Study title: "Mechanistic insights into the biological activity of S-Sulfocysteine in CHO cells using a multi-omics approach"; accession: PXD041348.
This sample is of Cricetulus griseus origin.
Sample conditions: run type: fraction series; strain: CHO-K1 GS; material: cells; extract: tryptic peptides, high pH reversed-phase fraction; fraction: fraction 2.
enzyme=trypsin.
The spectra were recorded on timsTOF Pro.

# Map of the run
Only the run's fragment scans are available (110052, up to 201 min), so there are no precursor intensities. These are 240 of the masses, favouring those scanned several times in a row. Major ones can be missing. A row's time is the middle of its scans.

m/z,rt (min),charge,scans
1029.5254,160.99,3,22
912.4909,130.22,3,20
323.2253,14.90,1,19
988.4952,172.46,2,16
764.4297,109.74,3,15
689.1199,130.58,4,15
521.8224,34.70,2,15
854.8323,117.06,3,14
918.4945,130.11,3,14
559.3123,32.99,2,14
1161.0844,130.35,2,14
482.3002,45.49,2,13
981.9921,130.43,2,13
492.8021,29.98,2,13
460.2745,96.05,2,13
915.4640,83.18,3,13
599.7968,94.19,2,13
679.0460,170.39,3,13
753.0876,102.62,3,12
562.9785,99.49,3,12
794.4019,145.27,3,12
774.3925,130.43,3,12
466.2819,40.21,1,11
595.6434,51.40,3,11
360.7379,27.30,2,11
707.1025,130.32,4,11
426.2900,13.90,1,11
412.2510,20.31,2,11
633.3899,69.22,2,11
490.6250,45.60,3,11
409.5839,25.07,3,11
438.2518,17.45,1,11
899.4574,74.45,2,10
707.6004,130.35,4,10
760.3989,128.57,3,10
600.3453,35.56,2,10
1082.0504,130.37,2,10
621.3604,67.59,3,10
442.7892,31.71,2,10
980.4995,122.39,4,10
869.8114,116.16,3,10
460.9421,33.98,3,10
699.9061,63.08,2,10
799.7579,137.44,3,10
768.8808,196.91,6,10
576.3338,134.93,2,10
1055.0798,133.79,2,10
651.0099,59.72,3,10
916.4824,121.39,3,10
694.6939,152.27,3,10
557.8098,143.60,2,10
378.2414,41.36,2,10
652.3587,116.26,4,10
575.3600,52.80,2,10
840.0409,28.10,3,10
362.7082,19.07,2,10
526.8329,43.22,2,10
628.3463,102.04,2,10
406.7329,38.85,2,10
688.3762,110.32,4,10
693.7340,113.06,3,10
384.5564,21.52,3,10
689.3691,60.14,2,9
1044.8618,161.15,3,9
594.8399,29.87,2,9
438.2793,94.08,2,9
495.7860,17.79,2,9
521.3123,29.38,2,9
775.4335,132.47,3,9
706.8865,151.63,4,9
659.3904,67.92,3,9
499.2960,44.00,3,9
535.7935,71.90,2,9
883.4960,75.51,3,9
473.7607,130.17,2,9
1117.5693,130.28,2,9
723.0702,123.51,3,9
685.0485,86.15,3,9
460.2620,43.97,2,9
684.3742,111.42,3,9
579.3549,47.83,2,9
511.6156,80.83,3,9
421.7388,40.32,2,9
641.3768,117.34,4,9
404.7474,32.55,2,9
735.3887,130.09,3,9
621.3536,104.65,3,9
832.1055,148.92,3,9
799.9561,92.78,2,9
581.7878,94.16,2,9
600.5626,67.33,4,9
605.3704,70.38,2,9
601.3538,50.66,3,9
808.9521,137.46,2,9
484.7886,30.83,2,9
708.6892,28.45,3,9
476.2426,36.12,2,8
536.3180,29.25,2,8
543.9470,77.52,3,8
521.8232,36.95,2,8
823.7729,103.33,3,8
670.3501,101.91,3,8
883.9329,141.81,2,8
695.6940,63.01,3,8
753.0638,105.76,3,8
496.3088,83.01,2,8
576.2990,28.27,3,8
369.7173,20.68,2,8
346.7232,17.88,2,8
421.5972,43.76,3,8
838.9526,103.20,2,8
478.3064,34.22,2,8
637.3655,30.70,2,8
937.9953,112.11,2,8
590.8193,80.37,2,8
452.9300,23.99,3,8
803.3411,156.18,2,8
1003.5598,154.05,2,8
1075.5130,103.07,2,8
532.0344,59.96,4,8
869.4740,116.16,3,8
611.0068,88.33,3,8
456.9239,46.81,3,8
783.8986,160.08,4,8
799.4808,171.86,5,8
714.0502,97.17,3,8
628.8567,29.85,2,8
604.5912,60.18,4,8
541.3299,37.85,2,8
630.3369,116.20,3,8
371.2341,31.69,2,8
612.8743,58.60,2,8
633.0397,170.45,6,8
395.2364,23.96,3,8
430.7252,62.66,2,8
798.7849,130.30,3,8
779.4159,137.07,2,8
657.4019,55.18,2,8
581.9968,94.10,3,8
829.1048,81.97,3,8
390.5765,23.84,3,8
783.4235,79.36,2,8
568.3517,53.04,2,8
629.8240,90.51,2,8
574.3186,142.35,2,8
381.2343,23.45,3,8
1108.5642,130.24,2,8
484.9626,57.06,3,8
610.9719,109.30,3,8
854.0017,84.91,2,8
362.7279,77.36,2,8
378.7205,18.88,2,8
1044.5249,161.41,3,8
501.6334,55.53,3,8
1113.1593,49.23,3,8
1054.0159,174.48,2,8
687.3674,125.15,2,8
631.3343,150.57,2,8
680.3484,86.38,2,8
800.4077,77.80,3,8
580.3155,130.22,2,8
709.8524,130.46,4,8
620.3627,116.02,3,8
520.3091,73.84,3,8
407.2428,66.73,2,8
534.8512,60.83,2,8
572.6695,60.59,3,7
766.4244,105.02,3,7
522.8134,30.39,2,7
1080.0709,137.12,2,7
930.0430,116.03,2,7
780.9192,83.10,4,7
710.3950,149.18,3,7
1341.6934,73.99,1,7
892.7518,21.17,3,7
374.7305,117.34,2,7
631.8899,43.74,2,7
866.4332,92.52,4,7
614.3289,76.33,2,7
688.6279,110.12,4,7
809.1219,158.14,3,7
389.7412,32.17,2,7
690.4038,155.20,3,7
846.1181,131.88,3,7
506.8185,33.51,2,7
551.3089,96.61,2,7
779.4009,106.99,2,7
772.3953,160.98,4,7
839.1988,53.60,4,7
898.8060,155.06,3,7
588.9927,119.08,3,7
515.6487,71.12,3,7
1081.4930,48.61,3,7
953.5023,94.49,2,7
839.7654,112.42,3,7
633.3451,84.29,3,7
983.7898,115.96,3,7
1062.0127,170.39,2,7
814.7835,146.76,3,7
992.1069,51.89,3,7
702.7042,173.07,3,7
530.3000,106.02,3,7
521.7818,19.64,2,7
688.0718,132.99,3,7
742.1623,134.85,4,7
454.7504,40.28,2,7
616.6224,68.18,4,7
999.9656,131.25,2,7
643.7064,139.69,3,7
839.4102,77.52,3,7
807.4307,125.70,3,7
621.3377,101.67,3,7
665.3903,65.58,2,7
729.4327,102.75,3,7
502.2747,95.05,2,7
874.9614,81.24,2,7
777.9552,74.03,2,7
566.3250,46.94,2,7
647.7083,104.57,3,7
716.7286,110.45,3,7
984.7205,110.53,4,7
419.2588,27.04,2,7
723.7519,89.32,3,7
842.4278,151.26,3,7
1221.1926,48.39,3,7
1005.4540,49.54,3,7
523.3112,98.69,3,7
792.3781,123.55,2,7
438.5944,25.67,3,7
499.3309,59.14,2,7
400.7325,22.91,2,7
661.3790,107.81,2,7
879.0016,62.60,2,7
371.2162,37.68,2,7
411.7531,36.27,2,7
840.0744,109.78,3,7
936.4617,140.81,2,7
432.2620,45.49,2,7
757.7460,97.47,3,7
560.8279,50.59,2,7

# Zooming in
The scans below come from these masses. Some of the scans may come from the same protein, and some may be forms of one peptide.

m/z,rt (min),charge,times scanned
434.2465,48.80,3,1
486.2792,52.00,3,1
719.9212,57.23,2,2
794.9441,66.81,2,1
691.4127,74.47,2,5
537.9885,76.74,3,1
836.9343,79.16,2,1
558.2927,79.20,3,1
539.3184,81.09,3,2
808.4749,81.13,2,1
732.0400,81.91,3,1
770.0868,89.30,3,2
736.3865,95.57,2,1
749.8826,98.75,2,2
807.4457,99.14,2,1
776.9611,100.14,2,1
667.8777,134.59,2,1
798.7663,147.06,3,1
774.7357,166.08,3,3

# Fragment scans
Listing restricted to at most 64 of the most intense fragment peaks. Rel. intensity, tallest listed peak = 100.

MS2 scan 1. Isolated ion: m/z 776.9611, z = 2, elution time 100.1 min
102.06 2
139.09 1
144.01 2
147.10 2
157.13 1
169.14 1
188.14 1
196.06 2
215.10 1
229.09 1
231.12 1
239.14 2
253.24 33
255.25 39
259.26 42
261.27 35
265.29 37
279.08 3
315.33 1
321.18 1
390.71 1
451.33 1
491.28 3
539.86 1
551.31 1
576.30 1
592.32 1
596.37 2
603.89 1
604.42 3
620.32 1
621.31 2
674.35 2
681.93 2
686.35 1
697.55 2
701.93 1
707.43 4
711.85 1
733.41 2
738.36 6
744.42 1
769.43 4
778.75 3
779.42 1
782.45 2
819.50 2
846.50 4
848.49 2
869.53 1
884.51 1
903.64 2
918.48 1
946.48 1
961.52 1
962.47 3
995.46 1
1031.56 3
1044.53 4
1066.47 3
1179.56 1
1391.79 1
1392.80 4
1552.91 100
Top hit: (+304.21)-ADELINAAK(+304.21)
Assignment confidence: possible, 55%
Source protein: Small ribosomal subunit protein uS7 (Rps5, A0A061HTF9), if the peptide is right
Assigned peaks: Imm-E 102.06; y1 451.33; b2 491.28; a3 592.32; b3 620.32; y4 707.43; b4 733.41; b5 846.50; b7 1031.56

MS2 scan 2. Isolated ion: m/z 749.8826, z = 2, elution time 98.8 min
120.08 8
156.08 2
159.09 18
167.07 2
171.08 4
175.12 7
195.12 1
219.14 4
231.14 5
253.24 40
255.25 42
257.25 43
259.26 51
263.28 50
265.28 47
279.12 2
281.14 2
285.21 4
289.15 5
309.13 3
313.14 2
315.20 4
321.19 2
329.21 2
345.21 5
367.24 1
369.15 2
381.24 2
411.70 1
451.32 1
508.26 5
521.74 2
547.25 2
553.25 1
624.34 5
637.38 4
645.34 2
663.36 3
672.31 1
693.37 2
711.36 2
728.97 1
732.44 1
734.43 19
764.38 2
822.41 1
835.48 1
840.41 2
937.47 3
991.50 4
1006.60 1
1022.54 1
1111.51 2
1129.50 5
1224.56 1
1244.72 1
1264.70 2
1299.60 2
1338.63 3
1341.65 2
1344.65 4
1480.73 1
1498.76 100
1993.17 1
Top hit: (+304.21)-QETVNDFWR
Assignment confidence: probable, 90%
Source protein: Receptor-type tyrosine-protein phosphatase (Ptpre, A0A8C2M105)
Assigned peaks: Imm-F 120.08; Imm-W 159.09; y3 508.26; b3-H2O 645.34; b3 663.36; y7 937.47; b6 991.50; prec 1498.76
Looks chimeric with: (+304.21)-SMTSESDSIGLTPGEK(+304.21) (3+, m/z 749.73): y1 451.32; b3 624.34; y3 637.38; b4 711.36; y4 734.43; b5 840.41; b8 1129.50; b10 1299.60

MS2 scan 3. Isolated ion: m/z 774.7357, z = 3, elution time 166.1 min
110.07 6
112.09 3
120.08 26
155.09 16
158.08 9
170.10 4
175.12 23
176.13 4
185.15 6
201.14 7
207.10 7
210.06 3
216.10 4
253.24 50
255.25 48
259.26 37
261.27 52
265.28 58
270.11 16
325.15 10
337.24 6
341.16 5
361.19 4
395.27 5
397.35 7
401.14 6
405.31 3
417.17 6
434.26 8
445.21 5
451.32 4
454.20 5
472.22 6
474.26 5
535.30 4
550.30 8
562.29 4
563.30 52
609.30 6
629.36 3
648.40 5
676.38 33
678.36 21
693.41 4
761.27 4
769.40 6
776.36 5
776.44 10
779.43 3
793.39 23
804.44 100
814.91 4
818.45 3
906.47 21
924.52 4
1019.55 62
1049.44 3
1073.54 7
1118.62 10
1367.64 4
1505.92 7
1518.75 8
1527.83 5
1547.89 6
Top hit: (+304.21)-EEIQPGDMVIIDQFIDR
Assignment confidence: confident, 99%
Source protein: S-methyl-5'-thioadenosine phosphorylase (MTAP, G3I0I7)
Assigned peaks: Imm-F 120.08; y1 175.12; internal PGD 270.11; internal PGDM 401.14; b1 434.26; a2 535.30; y4 550.30; b2 563.30; a3 648.40; b3 676.38; y5 678.36; y6-NH3 776.36; a4 776.44; y6 793.39; b4 804.44; y14-H2O(2+) 814.91; y7 906.47; y8 1019.55; b7 1073.54; y9 1118.62; y13 1518.75

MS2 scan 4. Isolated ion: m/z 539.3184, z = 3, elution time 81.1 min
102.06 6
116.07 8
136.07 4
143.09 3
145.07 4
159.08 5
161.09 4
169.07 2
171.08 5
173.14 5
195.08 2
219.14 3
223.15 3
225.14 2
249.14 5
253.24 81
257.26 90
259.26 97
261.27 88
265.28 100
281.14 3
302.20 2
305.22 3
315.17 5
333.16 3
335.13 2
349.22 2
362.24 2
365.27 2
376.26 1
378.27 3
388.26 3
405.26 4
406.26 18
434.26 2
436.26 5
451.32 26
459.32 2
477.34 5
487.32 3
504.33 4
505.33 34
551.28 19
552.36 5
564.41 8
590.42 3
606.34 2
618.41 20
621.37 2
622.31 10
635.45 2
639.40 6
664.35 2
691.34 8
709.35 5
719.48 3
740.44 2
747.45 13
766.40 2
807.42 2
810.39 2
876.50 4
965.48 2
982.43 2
Top hit: (+304.21)-TVLEETSTK(+304.21)
Assignment confidence: confident, 99%
Source protein: Epidermal growth factor receptor substrate 15 (Eps15, A0A9J7FEH4)
Assigned peaks: Imm-E 102.06; a1 378.27; b1 406.26; y1 451.32; a2 477.34; b2-H2O 487.32; b2 505.33; y2 552.36; a3 590.42; b3 618.41; y3 639.40; y4 740.44; b4 747.45; b5 876.50

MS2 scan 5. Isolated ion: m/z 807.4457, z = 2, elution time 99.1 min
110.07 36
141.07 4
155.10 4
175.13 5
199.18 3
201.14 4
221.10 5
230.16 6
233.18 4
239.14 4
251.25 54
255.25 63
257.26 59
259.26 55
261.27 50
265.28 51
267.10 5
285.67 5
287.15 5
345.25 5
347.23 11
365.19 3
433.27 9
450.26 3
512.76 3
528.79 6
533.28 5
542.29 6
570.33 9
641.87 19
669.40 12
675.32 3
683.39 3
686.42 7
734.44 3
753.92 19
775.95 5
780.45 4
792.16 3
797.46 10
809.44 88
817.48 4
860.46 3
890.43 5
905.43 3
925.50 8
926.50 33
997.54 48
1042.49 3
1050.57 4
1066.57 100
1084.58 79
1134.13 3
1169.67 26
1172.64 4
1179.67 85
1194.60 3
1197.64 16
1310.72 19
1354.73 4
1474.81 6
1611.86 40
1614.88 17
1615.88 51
Top hit: (+304.21)-QHVQEASILLGD
Assignment confidence: confident, 99%
Source protein: Exosome complex component RRP41 (Exosc4, A0A8C2MNC3)
Assigned peaks: Imm-H 110.07; internal HVQ 365.19; b1 433.27; b2 570.33; b3 669.40; b4 797.46; b5 926.50; b6 997.54; b7-H2O 1066.57; b7 1084.58; a8 1169.67; b8 1197.64; b9 1310.72

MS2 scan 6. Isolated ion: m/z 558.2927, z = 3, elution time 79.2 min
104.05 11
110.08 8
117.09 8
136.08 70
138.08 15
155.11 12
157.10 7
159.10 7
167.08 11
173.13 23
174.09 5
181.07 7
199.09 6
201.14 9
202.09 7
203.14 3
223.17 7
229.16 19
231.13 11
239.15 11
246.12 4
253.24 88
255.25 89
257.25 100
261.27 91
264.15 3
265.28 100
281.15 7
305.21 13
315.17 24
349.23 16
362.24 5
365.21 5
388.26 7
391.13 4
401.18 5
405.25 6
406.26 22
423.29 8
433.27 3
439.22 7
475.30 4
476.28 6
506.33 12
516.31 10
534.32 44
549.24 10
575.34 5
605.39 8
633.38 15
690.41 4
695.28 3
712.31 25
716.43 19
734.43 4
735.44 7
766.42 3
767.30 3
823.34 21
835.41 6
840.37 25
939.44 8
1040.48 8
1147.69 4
Top hit: (+304.21)-TQVTVQYMQDR
Assignment confidence: confident, 99%
Source protein: S-adenosylmethionine synthase (Mat2a, A0A9J7GG14)
Assigned peaks: Imm-M 104.05; Imm-Y 136.08; whole tag 305.21; y3-NH3 401.18; b1 406.26; a2 506.33; b2-H2O 516.31; b2 534.32; y4 549.24; a3 605.39; b3 633.38; y5-NH3 695.28; y5 712.31; b4-H2O 716.43; b4 734.43; y6-NH3 823.34; y6 840.37; y7 939.44; y8 1040.48

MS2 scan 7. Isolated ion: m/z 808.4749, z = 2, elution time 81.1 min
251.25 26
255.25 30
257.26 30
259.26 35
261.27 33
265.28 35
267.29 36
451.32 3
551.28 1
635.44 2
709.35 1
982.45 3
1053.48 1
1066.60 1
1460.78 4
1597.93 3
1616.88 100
Top hit: (+304.21)-TVLEETSTK(+304.21)
Assignment confidence: possible, 60%
Source protein: Epidermal growth factor receptor substrate 15 (Eps15, A0A9J7FEH4), if the peptide is right
Assigned peaks: y1 451.32

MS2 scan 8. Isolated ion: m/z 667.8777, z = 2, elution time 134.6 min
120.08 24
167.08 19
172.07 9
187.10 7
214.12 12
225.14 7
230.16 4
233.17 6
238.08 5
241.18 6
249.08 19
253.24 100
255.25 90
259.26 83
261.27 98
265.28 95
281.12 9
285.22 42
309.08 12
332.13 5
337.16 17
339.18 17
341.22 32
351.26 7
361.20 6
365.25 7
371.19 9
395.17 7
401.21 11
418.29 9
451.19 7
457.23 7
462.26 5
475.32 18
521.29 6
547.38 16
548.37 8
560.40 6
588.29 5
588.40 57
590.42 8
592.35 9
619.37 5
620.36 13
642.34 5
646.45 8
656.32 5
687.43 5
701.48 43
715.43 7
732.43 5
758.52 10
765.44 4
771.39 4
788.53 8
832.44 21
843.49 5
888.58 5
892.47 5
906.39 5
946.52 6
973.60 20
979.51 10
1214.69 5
Top hit: (+304.21)-IGIIGGTGLDD
Assignment confidence: possible, 60%
Source protein: S-methyl-5'-thioadenosine phosphorylase (MTAP, G3I0I7), if the peptide is right
Assigned peaks: b1 418.29; b2 475.32; a3 560.40; b3 588.40; b4 701.48; b5 758.52; b8 973.60

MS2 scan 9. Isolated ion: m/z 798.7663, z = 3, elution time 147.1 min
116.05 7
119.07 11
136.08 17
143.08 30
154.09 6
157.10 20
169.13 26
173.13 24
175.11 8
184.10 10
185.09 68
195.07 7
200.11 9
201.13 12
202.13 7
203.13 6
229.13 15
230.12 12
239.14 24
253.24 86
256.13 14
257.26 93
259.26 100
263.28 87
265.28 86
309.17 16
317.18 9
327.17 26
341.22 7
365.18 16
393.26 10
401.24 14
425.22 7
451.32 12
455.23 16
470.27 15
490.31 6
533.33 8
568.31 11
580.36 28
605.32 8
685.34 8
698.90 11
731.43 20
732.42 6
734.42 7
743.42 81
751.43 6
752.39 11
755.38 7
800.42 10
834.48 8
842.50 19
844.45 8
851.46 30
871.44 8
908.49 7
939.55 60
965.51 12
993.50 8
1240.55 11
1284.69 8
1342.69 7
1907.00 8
Top hit: (+42.01)-AAAAQLSLTQLSSGNPVYEK(+304.21)
Assignment confidence: confident, 99%
Source protein: Epidermal growth factor receptor substrate 15 (Eps15, A0A9J7FEH4)
Assigned peaks: Imm-Y 136.08; a2 157.10; b2 185.09; b3 256.13; b4 327.17; y1 451.32; b5 455.23; y5(2+) 470.27; b6 568.31; y2 580.36; y3 743.42; y4 842.50; b9-H2O 851.46; y5 939.55; b13 1284.69

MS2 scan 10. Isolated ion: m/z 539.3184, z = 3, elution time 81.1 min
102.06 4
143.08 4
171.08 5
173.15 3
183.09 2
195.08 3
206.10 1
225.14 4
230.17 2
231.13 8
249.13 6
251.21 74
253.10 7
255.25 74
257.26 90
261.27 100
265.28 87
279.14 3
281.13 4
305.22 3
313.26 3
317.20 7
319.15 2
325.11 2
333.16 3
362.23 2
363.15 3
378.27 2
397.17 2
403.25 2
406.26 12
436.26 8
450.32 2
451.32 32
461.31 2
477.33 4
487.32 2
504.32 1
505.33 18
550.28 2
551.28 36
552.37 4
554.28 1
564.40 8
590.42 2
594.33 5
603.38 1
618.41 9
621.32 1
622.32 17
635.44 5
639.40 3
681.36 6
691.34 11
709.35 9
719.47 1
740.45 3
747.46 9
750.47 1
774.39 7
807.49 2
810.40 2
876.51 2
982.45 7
The same precursor as scan 4 and at about the same time. Recurring here: that scan's b2, b3, b4, b5, y1, y2, y3 and y4.
Top hit: (+304.21)-TVLEETSTK(+304.21)
Assignment confidence: probable, 90%
Source protein: Epidermal growth factor receptor substrate 15 (Eps15, A0A9J7FEH4)
Assigned peaks: Imm-E 102.06; a1 378.27; b1 406.26; y1 451.32; a2 477.33; b2-H2O 487.32; b2 505.33; y2 552.37; a3 590.42; b3 618.41; y3 639.40; y4 740.45; b4 747.46; b5 876.51
Looks chimeric with: (+304.21)-MDASTGDAIK(+304.21) (3+, m/z 539.63): b2 551.28; y2 564.40; b3 622.32; y3 635.44; b4 709.35; y4 750.47; y5 807.49; b5 810.40; b7 982.45

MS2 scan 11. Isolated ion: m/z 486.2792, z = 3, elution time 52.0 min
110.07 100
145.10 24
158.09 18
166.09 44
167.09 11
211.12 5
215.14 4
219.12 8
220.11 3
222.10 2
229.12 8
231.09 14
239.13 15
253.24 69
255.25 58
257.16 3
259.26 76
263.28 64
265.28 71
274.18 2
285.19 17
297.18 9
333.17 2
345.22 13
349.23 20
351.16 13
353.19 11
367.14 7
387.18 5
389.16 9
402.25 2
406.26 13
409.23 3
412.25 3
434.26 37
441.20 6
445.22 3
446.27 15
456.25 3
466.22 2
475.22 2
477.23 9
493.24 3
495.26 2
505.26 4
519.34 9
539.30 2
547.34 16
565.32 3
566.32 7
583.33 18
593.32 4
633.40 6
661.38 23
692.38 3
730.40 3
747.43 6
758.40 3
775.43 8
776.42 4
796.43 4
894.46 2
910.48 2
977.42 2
Top hit: (+304.21)-ELNNVHTAVR
Assignment confidence: confident, 99%
Source protein: Vezatin (Vezt, A0A8C2MI93)
Assigned peaks: Imm-H 110.07; y1-NH3 158.09; y2-NH3 257.16; y2 274.18; y3 345.22; a1 406.26; b1 434.26; y4 446.27; a2 519.34; b2 547.34; y5-H2O 565.32; y5 583.33; b3 661.38; a4 747.43; b4-NH3 758.40; b4 775.43; y7 796.43; y8 910.48

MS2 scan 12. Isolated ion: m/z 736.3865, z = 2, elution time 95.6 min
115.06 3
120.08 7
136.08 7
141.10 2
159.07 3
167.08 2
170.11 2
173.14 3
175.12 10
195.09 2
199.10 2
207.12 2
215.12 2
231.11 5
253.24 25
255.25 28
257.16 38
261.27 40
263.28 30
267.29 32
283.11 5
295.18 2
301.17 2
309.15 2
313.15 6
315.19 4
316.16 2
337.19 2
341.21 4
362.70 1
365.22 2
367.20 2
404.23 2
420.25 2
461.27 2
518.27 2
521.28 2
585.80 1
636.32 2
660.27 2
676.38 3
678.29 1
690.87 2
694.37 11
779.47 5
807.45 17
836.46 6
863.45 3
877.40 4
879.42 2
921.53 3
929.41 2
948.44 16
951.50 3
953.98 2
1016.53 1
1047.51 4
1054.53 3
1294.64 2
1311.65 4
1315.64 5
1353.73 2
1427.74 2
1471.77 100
Top hit: (+304.21)-DTDGGITSFVR
Assignment confidence: confident, 99%
Source protein: Apoptotic protease-activating factor 1 (LOC100758500, A0A8C2MMH6)
Assigned peaks: Imm-F 120.08; y1 175.12; y2-NH3 257.16; y3-NH3 404.23; b1 420.25; y10-NH3(2+) 518.27; b3 636.32; y8 836.46; b6 863.45; y9 951.50

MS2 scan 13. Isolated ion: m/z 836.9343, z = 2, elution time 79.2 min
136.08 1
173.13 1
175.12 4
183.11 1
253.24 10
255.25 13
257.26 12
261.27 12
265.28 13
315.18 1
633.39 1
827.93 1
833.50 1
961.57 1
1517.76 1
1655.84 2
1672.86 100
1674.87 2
Top hit: (+304.21)-TQVTVQYMQDR
Assignment confidence: probable, 90%
Source protein: S-adenosylmethionine synthase (Mat2a, A0A9J7GG14)
Assigned peaks: Imm-Y 136.08; y1 175.12; b3 633.39; prec-H2O(2+) 827.93; b5 833.50; b6 961.57; prec 1672.86

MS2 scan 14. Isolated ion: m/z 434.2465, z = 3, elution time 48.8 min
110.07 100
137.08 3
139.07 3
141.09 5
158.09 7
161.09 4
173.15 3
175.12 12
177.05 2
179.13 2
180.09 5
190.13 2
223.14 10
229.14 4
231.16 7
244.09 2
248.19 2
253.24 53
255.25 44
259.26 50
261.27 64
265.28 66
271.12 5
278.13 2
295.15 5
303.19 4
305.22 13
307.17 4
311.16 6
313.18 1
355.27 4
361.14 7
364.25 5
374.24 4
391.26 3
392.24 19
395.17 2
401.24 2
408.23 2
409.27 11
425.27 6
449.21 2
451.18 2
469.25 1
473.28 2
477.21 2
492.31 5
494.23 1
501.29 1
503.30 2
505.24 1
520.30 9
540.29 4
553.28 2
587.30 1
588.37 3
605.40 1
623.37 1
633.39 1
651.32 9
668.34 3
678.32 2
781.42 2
Top hit: (+304.21)-SQLQDLHR
Assignment confidence: confident, 99%
Source protein: Apoptotic protease-activating factor 1 (LOC100758500, A0A8C2MMH6)
Assigned peaks: Imm-H 110.07; y1-NH3 158.09; y1 175.12; y2-NH3 295.15; a1 364.25; b1 392.24; y3 425.27; a2 492.31; b2 520.30; y4 540.29; a3 605.40; b3 633.39; y5-NH3 651.32; y5 668.34; y6 781.42

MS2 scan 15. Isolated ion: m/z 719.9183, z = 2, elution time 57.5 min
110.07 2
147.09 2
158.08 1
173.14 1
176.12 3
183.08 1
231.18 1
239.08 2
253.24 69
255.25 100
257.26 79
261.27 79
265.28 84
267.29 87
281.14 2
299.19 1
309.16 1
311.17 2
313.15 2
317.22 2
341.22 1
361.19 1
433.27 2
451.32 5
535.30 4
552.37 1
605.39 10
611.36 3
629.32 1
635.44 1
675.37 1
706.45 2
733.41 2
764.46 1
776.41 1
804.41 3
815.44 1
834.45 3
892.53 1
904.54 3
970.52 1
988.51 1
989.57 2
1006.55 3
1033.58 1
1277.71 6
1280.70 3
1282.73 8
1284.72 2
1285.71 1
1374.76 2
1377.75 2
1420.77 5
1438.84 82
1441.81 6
Top hit: (+304.21)-TEPTTPGK(+304.21)
Assignment confidence: probable, 90%
Source protein: RUN and SH3 domain containing 1 (Rusc1, A0A8C2LMR7)
Assigned peaks: y1 451.32; b2 535.30; y3 605.39; y4 706.45; b4 733.41; b5 834.45; y6 904.54; b7-H2O 970.52; y7 1033.58; prec 1438.84

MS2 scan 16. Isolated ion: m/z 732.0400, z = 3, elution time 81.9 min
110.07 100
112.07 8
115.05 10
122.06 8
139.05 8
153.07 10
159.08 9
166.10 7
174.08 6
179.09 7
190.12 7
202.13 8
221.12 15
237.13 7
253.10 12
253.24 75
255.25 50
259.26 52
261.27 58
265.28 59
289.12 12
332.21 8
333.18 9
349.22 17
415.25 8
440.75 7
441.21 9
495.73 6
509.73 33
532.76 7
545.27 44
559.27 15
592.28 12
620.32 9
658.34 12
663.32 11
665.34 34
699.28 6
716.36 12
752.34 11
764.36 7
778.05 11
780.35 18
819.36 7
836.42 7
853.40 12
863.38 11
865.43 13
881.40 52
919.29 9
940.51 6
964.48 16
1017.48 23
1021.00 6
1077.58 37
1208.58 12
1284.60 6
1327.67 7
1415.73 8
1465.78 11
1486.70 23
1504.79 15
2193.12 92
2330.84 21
Top hit: (+304.21)-EEGC(+57.02)THVLVTTAC(+57.02)GSLR
Assignment confidence: probable, 90%
Source protein: S-methyl-5'-thioadenosine phosphorylase (MTAP, G3I0I7)
Assigned peaks: Imm-H 110.07; internal LVTT 415.25; b6(2+) 509.73; b7(2+) 559.27; y5 592.28; b3 620.32; y6 663.32; b9(2+) 665.34; y7 764.36; b4 780.35; a5 853.40; b5-H2O 863.38; y8 865.43; b5 881.40; y9 964.48; y10 1077.58

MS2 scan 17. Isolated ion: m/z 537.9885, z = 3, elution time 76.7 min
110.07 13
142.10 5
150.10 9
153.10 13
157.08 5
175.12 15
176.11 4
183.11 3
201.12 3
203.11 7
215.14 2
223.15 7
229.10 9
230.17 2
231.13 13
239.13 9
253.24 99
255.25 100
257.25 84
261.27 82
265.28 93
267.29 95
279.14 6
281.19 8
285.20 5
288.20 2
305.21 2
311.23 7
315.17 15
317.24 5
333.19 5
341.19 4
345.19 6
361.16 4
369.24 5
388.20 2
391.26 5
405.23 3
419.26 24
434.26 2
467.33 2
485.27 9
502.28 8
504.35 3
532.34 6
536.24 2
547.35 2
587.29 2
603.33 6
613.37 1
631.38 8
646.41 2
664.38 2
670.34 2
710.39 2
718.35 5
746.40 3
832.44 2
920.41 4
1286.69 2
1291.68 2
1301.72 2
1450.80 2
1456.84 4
Top hit: unassigned

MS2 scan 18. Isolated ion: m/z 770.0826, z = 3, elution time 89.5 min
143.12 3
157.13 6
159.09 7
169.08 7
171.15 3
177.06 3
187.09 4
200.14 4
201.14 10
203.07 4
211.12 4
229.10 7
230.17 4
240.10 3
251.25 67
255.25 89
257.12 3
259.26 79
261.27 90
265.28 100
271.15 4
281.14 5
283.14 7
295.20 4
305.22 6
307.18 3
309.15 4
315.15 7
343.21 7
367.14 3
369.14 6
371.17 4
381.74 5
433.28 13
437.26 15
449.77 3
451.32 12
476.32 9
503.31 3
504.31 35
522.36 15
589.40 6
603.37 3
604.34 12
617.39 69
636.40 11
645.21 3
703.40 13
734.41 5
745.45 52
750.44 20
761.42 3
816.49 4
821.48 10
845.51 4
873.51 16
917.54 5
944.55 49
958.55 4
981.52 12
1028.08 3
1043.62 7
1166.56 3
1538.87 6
Top hit: (+304.21)-QALQQAVVDDDANNAK(+304.21)
Assignment confidence: confident, 99%
Source protein: Tetraspanin (Cd81, G3HXZ3)
Assigned peaks: internal ANNA 371.17; b1 433.28; y1 451.32; a2 476.32; b2 504.31; y2 522.36; a3 589.40; b3 617.39; y3 636.40; b4 745.45; y4 750.44; y5 821.48; a5 845.51; b5 873.51; b6 944.55; b7 1043.62; y8 1166.56

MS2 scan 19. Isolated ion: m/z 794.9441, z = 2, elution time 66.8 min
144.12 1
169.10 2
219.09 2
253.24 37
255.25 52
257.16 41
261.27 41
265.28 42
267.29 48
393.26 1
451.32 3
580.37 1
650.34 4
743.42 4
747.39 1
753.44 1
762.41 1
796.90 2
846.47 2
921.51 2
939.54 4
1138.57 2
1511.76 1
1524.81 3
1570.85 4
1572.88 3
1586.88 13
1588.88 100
Against scan 9, this peptide measures about 805.40 Da lighter. The peaks in common include scan 9's y1, y2, y3 and y5.
Top hit: (+304.21)-SSGNPVYEK(+304.21)
Assignment confidence: likely, 80%
Source protein: Epidermal growth factor receptor substrate 15 (Eps15, A0A9J7FEH4), if the peptide is right
Assigned peaks: y1 451.32; y2 580.37; b4 650.34; y3 743.42; b5 747.39; b6 846.47; y5 939.54; b8 1138.57; prec 1588.88

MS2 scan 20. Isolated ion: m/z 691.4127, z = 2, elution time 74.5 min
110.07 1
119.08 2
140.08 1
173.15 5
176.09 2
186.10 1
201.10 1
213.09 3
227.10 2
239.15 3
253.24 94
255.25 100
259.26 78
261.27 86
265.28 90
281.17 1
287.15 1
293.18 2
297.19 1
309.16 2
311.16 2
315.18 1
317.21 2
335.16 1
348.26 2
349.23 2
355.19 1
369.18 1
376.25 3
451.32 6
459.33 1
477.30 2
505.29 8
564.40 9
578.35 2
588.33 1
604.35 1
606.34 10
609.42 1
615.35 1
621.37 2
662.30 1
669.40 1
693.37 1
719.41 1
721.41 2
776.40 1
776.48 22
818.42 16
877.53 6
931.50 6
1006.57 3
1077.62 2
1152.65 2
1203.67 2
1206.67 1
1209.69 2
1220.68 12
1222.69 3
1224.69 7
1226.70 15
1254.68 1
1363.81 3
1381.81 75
Top hit: (+304.21)-AETPDIK(+304.21)
Assignment confidence: possible, 50%
Source protein: Small ribosomal subunit protein uS7 (Rps5, A0A061HTF9), if the peptide is right
Assigned peaks: a1 348.26; b1 376.25; y1 451.32; a2 477.30; b2 505.29; y2 564.40; a3 578.35; b3-H2O 588.33; b3 606.34; y4 776.48; b5 818.42; y5 877.53; b6 931.50; y6 1006.57; prec 1381.81

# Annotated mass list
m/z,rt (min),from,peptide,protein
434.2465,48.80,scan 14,(+304.21)-SQLQDLHR,Apoptotic protease-activating factor 1 (A0A8C2MMH6)
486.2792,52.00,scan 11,(+304.21)-ELNNVHTAVR,Vezt
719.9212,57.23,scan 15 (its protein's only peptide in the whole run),(+304.21)-TEPTTPGK(+304.21),Rusc1 (rests on one peptide)
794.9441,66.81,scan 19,(+304.21)-SSGNPVYEK(+304.21) (uncertain),"Eps15, if the peptide is right"
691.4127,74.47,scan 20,(+304.21)-AETPDIK(+304.21) (uncertain),"Rps5, if the peptide is right"
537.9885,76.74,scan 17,unknown,-
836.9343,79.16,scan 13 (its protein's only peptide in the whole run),(+304.21)-TQVTVQYMQDR,Mat2a (rests on one peptide)
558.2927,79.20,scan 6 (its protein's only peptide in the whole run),(+304.21)-TQVTVQYMQDR,Mat2a (rests on one peptide)
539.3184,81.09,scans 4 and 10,(+304.21)-TVLEETSTK(+304.21),Eps15
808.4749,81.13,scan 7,(+304.21)-TVLEETSTK(+304.21) (uncertain),"Eps15, if the peptide is right"
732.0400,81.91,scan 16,(+304.21)-EEGC(+57.02)THVLVTTAC(+57.02)GSLR,MTAP
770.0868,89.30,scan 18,(+304.21)-QALQQAVVDDDANNAK(+304.21),Cd81
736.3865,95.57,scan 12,(+304.21)-DTDGGITSFVR,Apoptotic protease-activating factor 1 (A0A8C2MMH6)
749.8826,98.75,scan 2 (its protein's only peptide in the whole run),(+304.21)-QETVNDFWR,Ptpre (rests on one peptide)
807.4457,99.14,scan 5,(+304.21)-QHVQEASILLGD,Exosc4
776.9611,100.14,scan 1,(+304.21)-ADELINAAK(+304.21) (uncertain),"Rps5, if the peptide is right"
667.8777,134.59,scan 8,(+304.21)-IGIIGGTGLDD (uncertain),"MTAP, if the peptide is right"
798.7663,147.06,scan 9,(+42.01)-AAAAQLSLTQLSSGNPVYEK(+304.21),Eps15
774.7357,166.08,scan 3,(+304.21)-EEIQPGDMVIIDQFIDR,MTAP

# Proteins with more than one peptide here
- Scans 3 and 16: 2 peptides of S-methyl-5'-thioadenosine phosphorylase (MTAP, G3I0I7). These scans cover residues 70-103 of its 324 residues. Scan 8 may belong here too.
- Scans 4, 9 and 10: 2 peptides of Epidermal growth factor receptor substrate 15 (Eps15, A0A9J7FEH4). These scans cover residues 2-21 and 794-802 of its 934 residues. Scans 7 and 19 may belong here too.
- Scans 12 and 14: 2 peptides of Apoptotic protease-activating factor 1 (LOC100758500, A0A8C2MMH6). These scans cover residues 101-111 and 451-458 of its 1249 residues.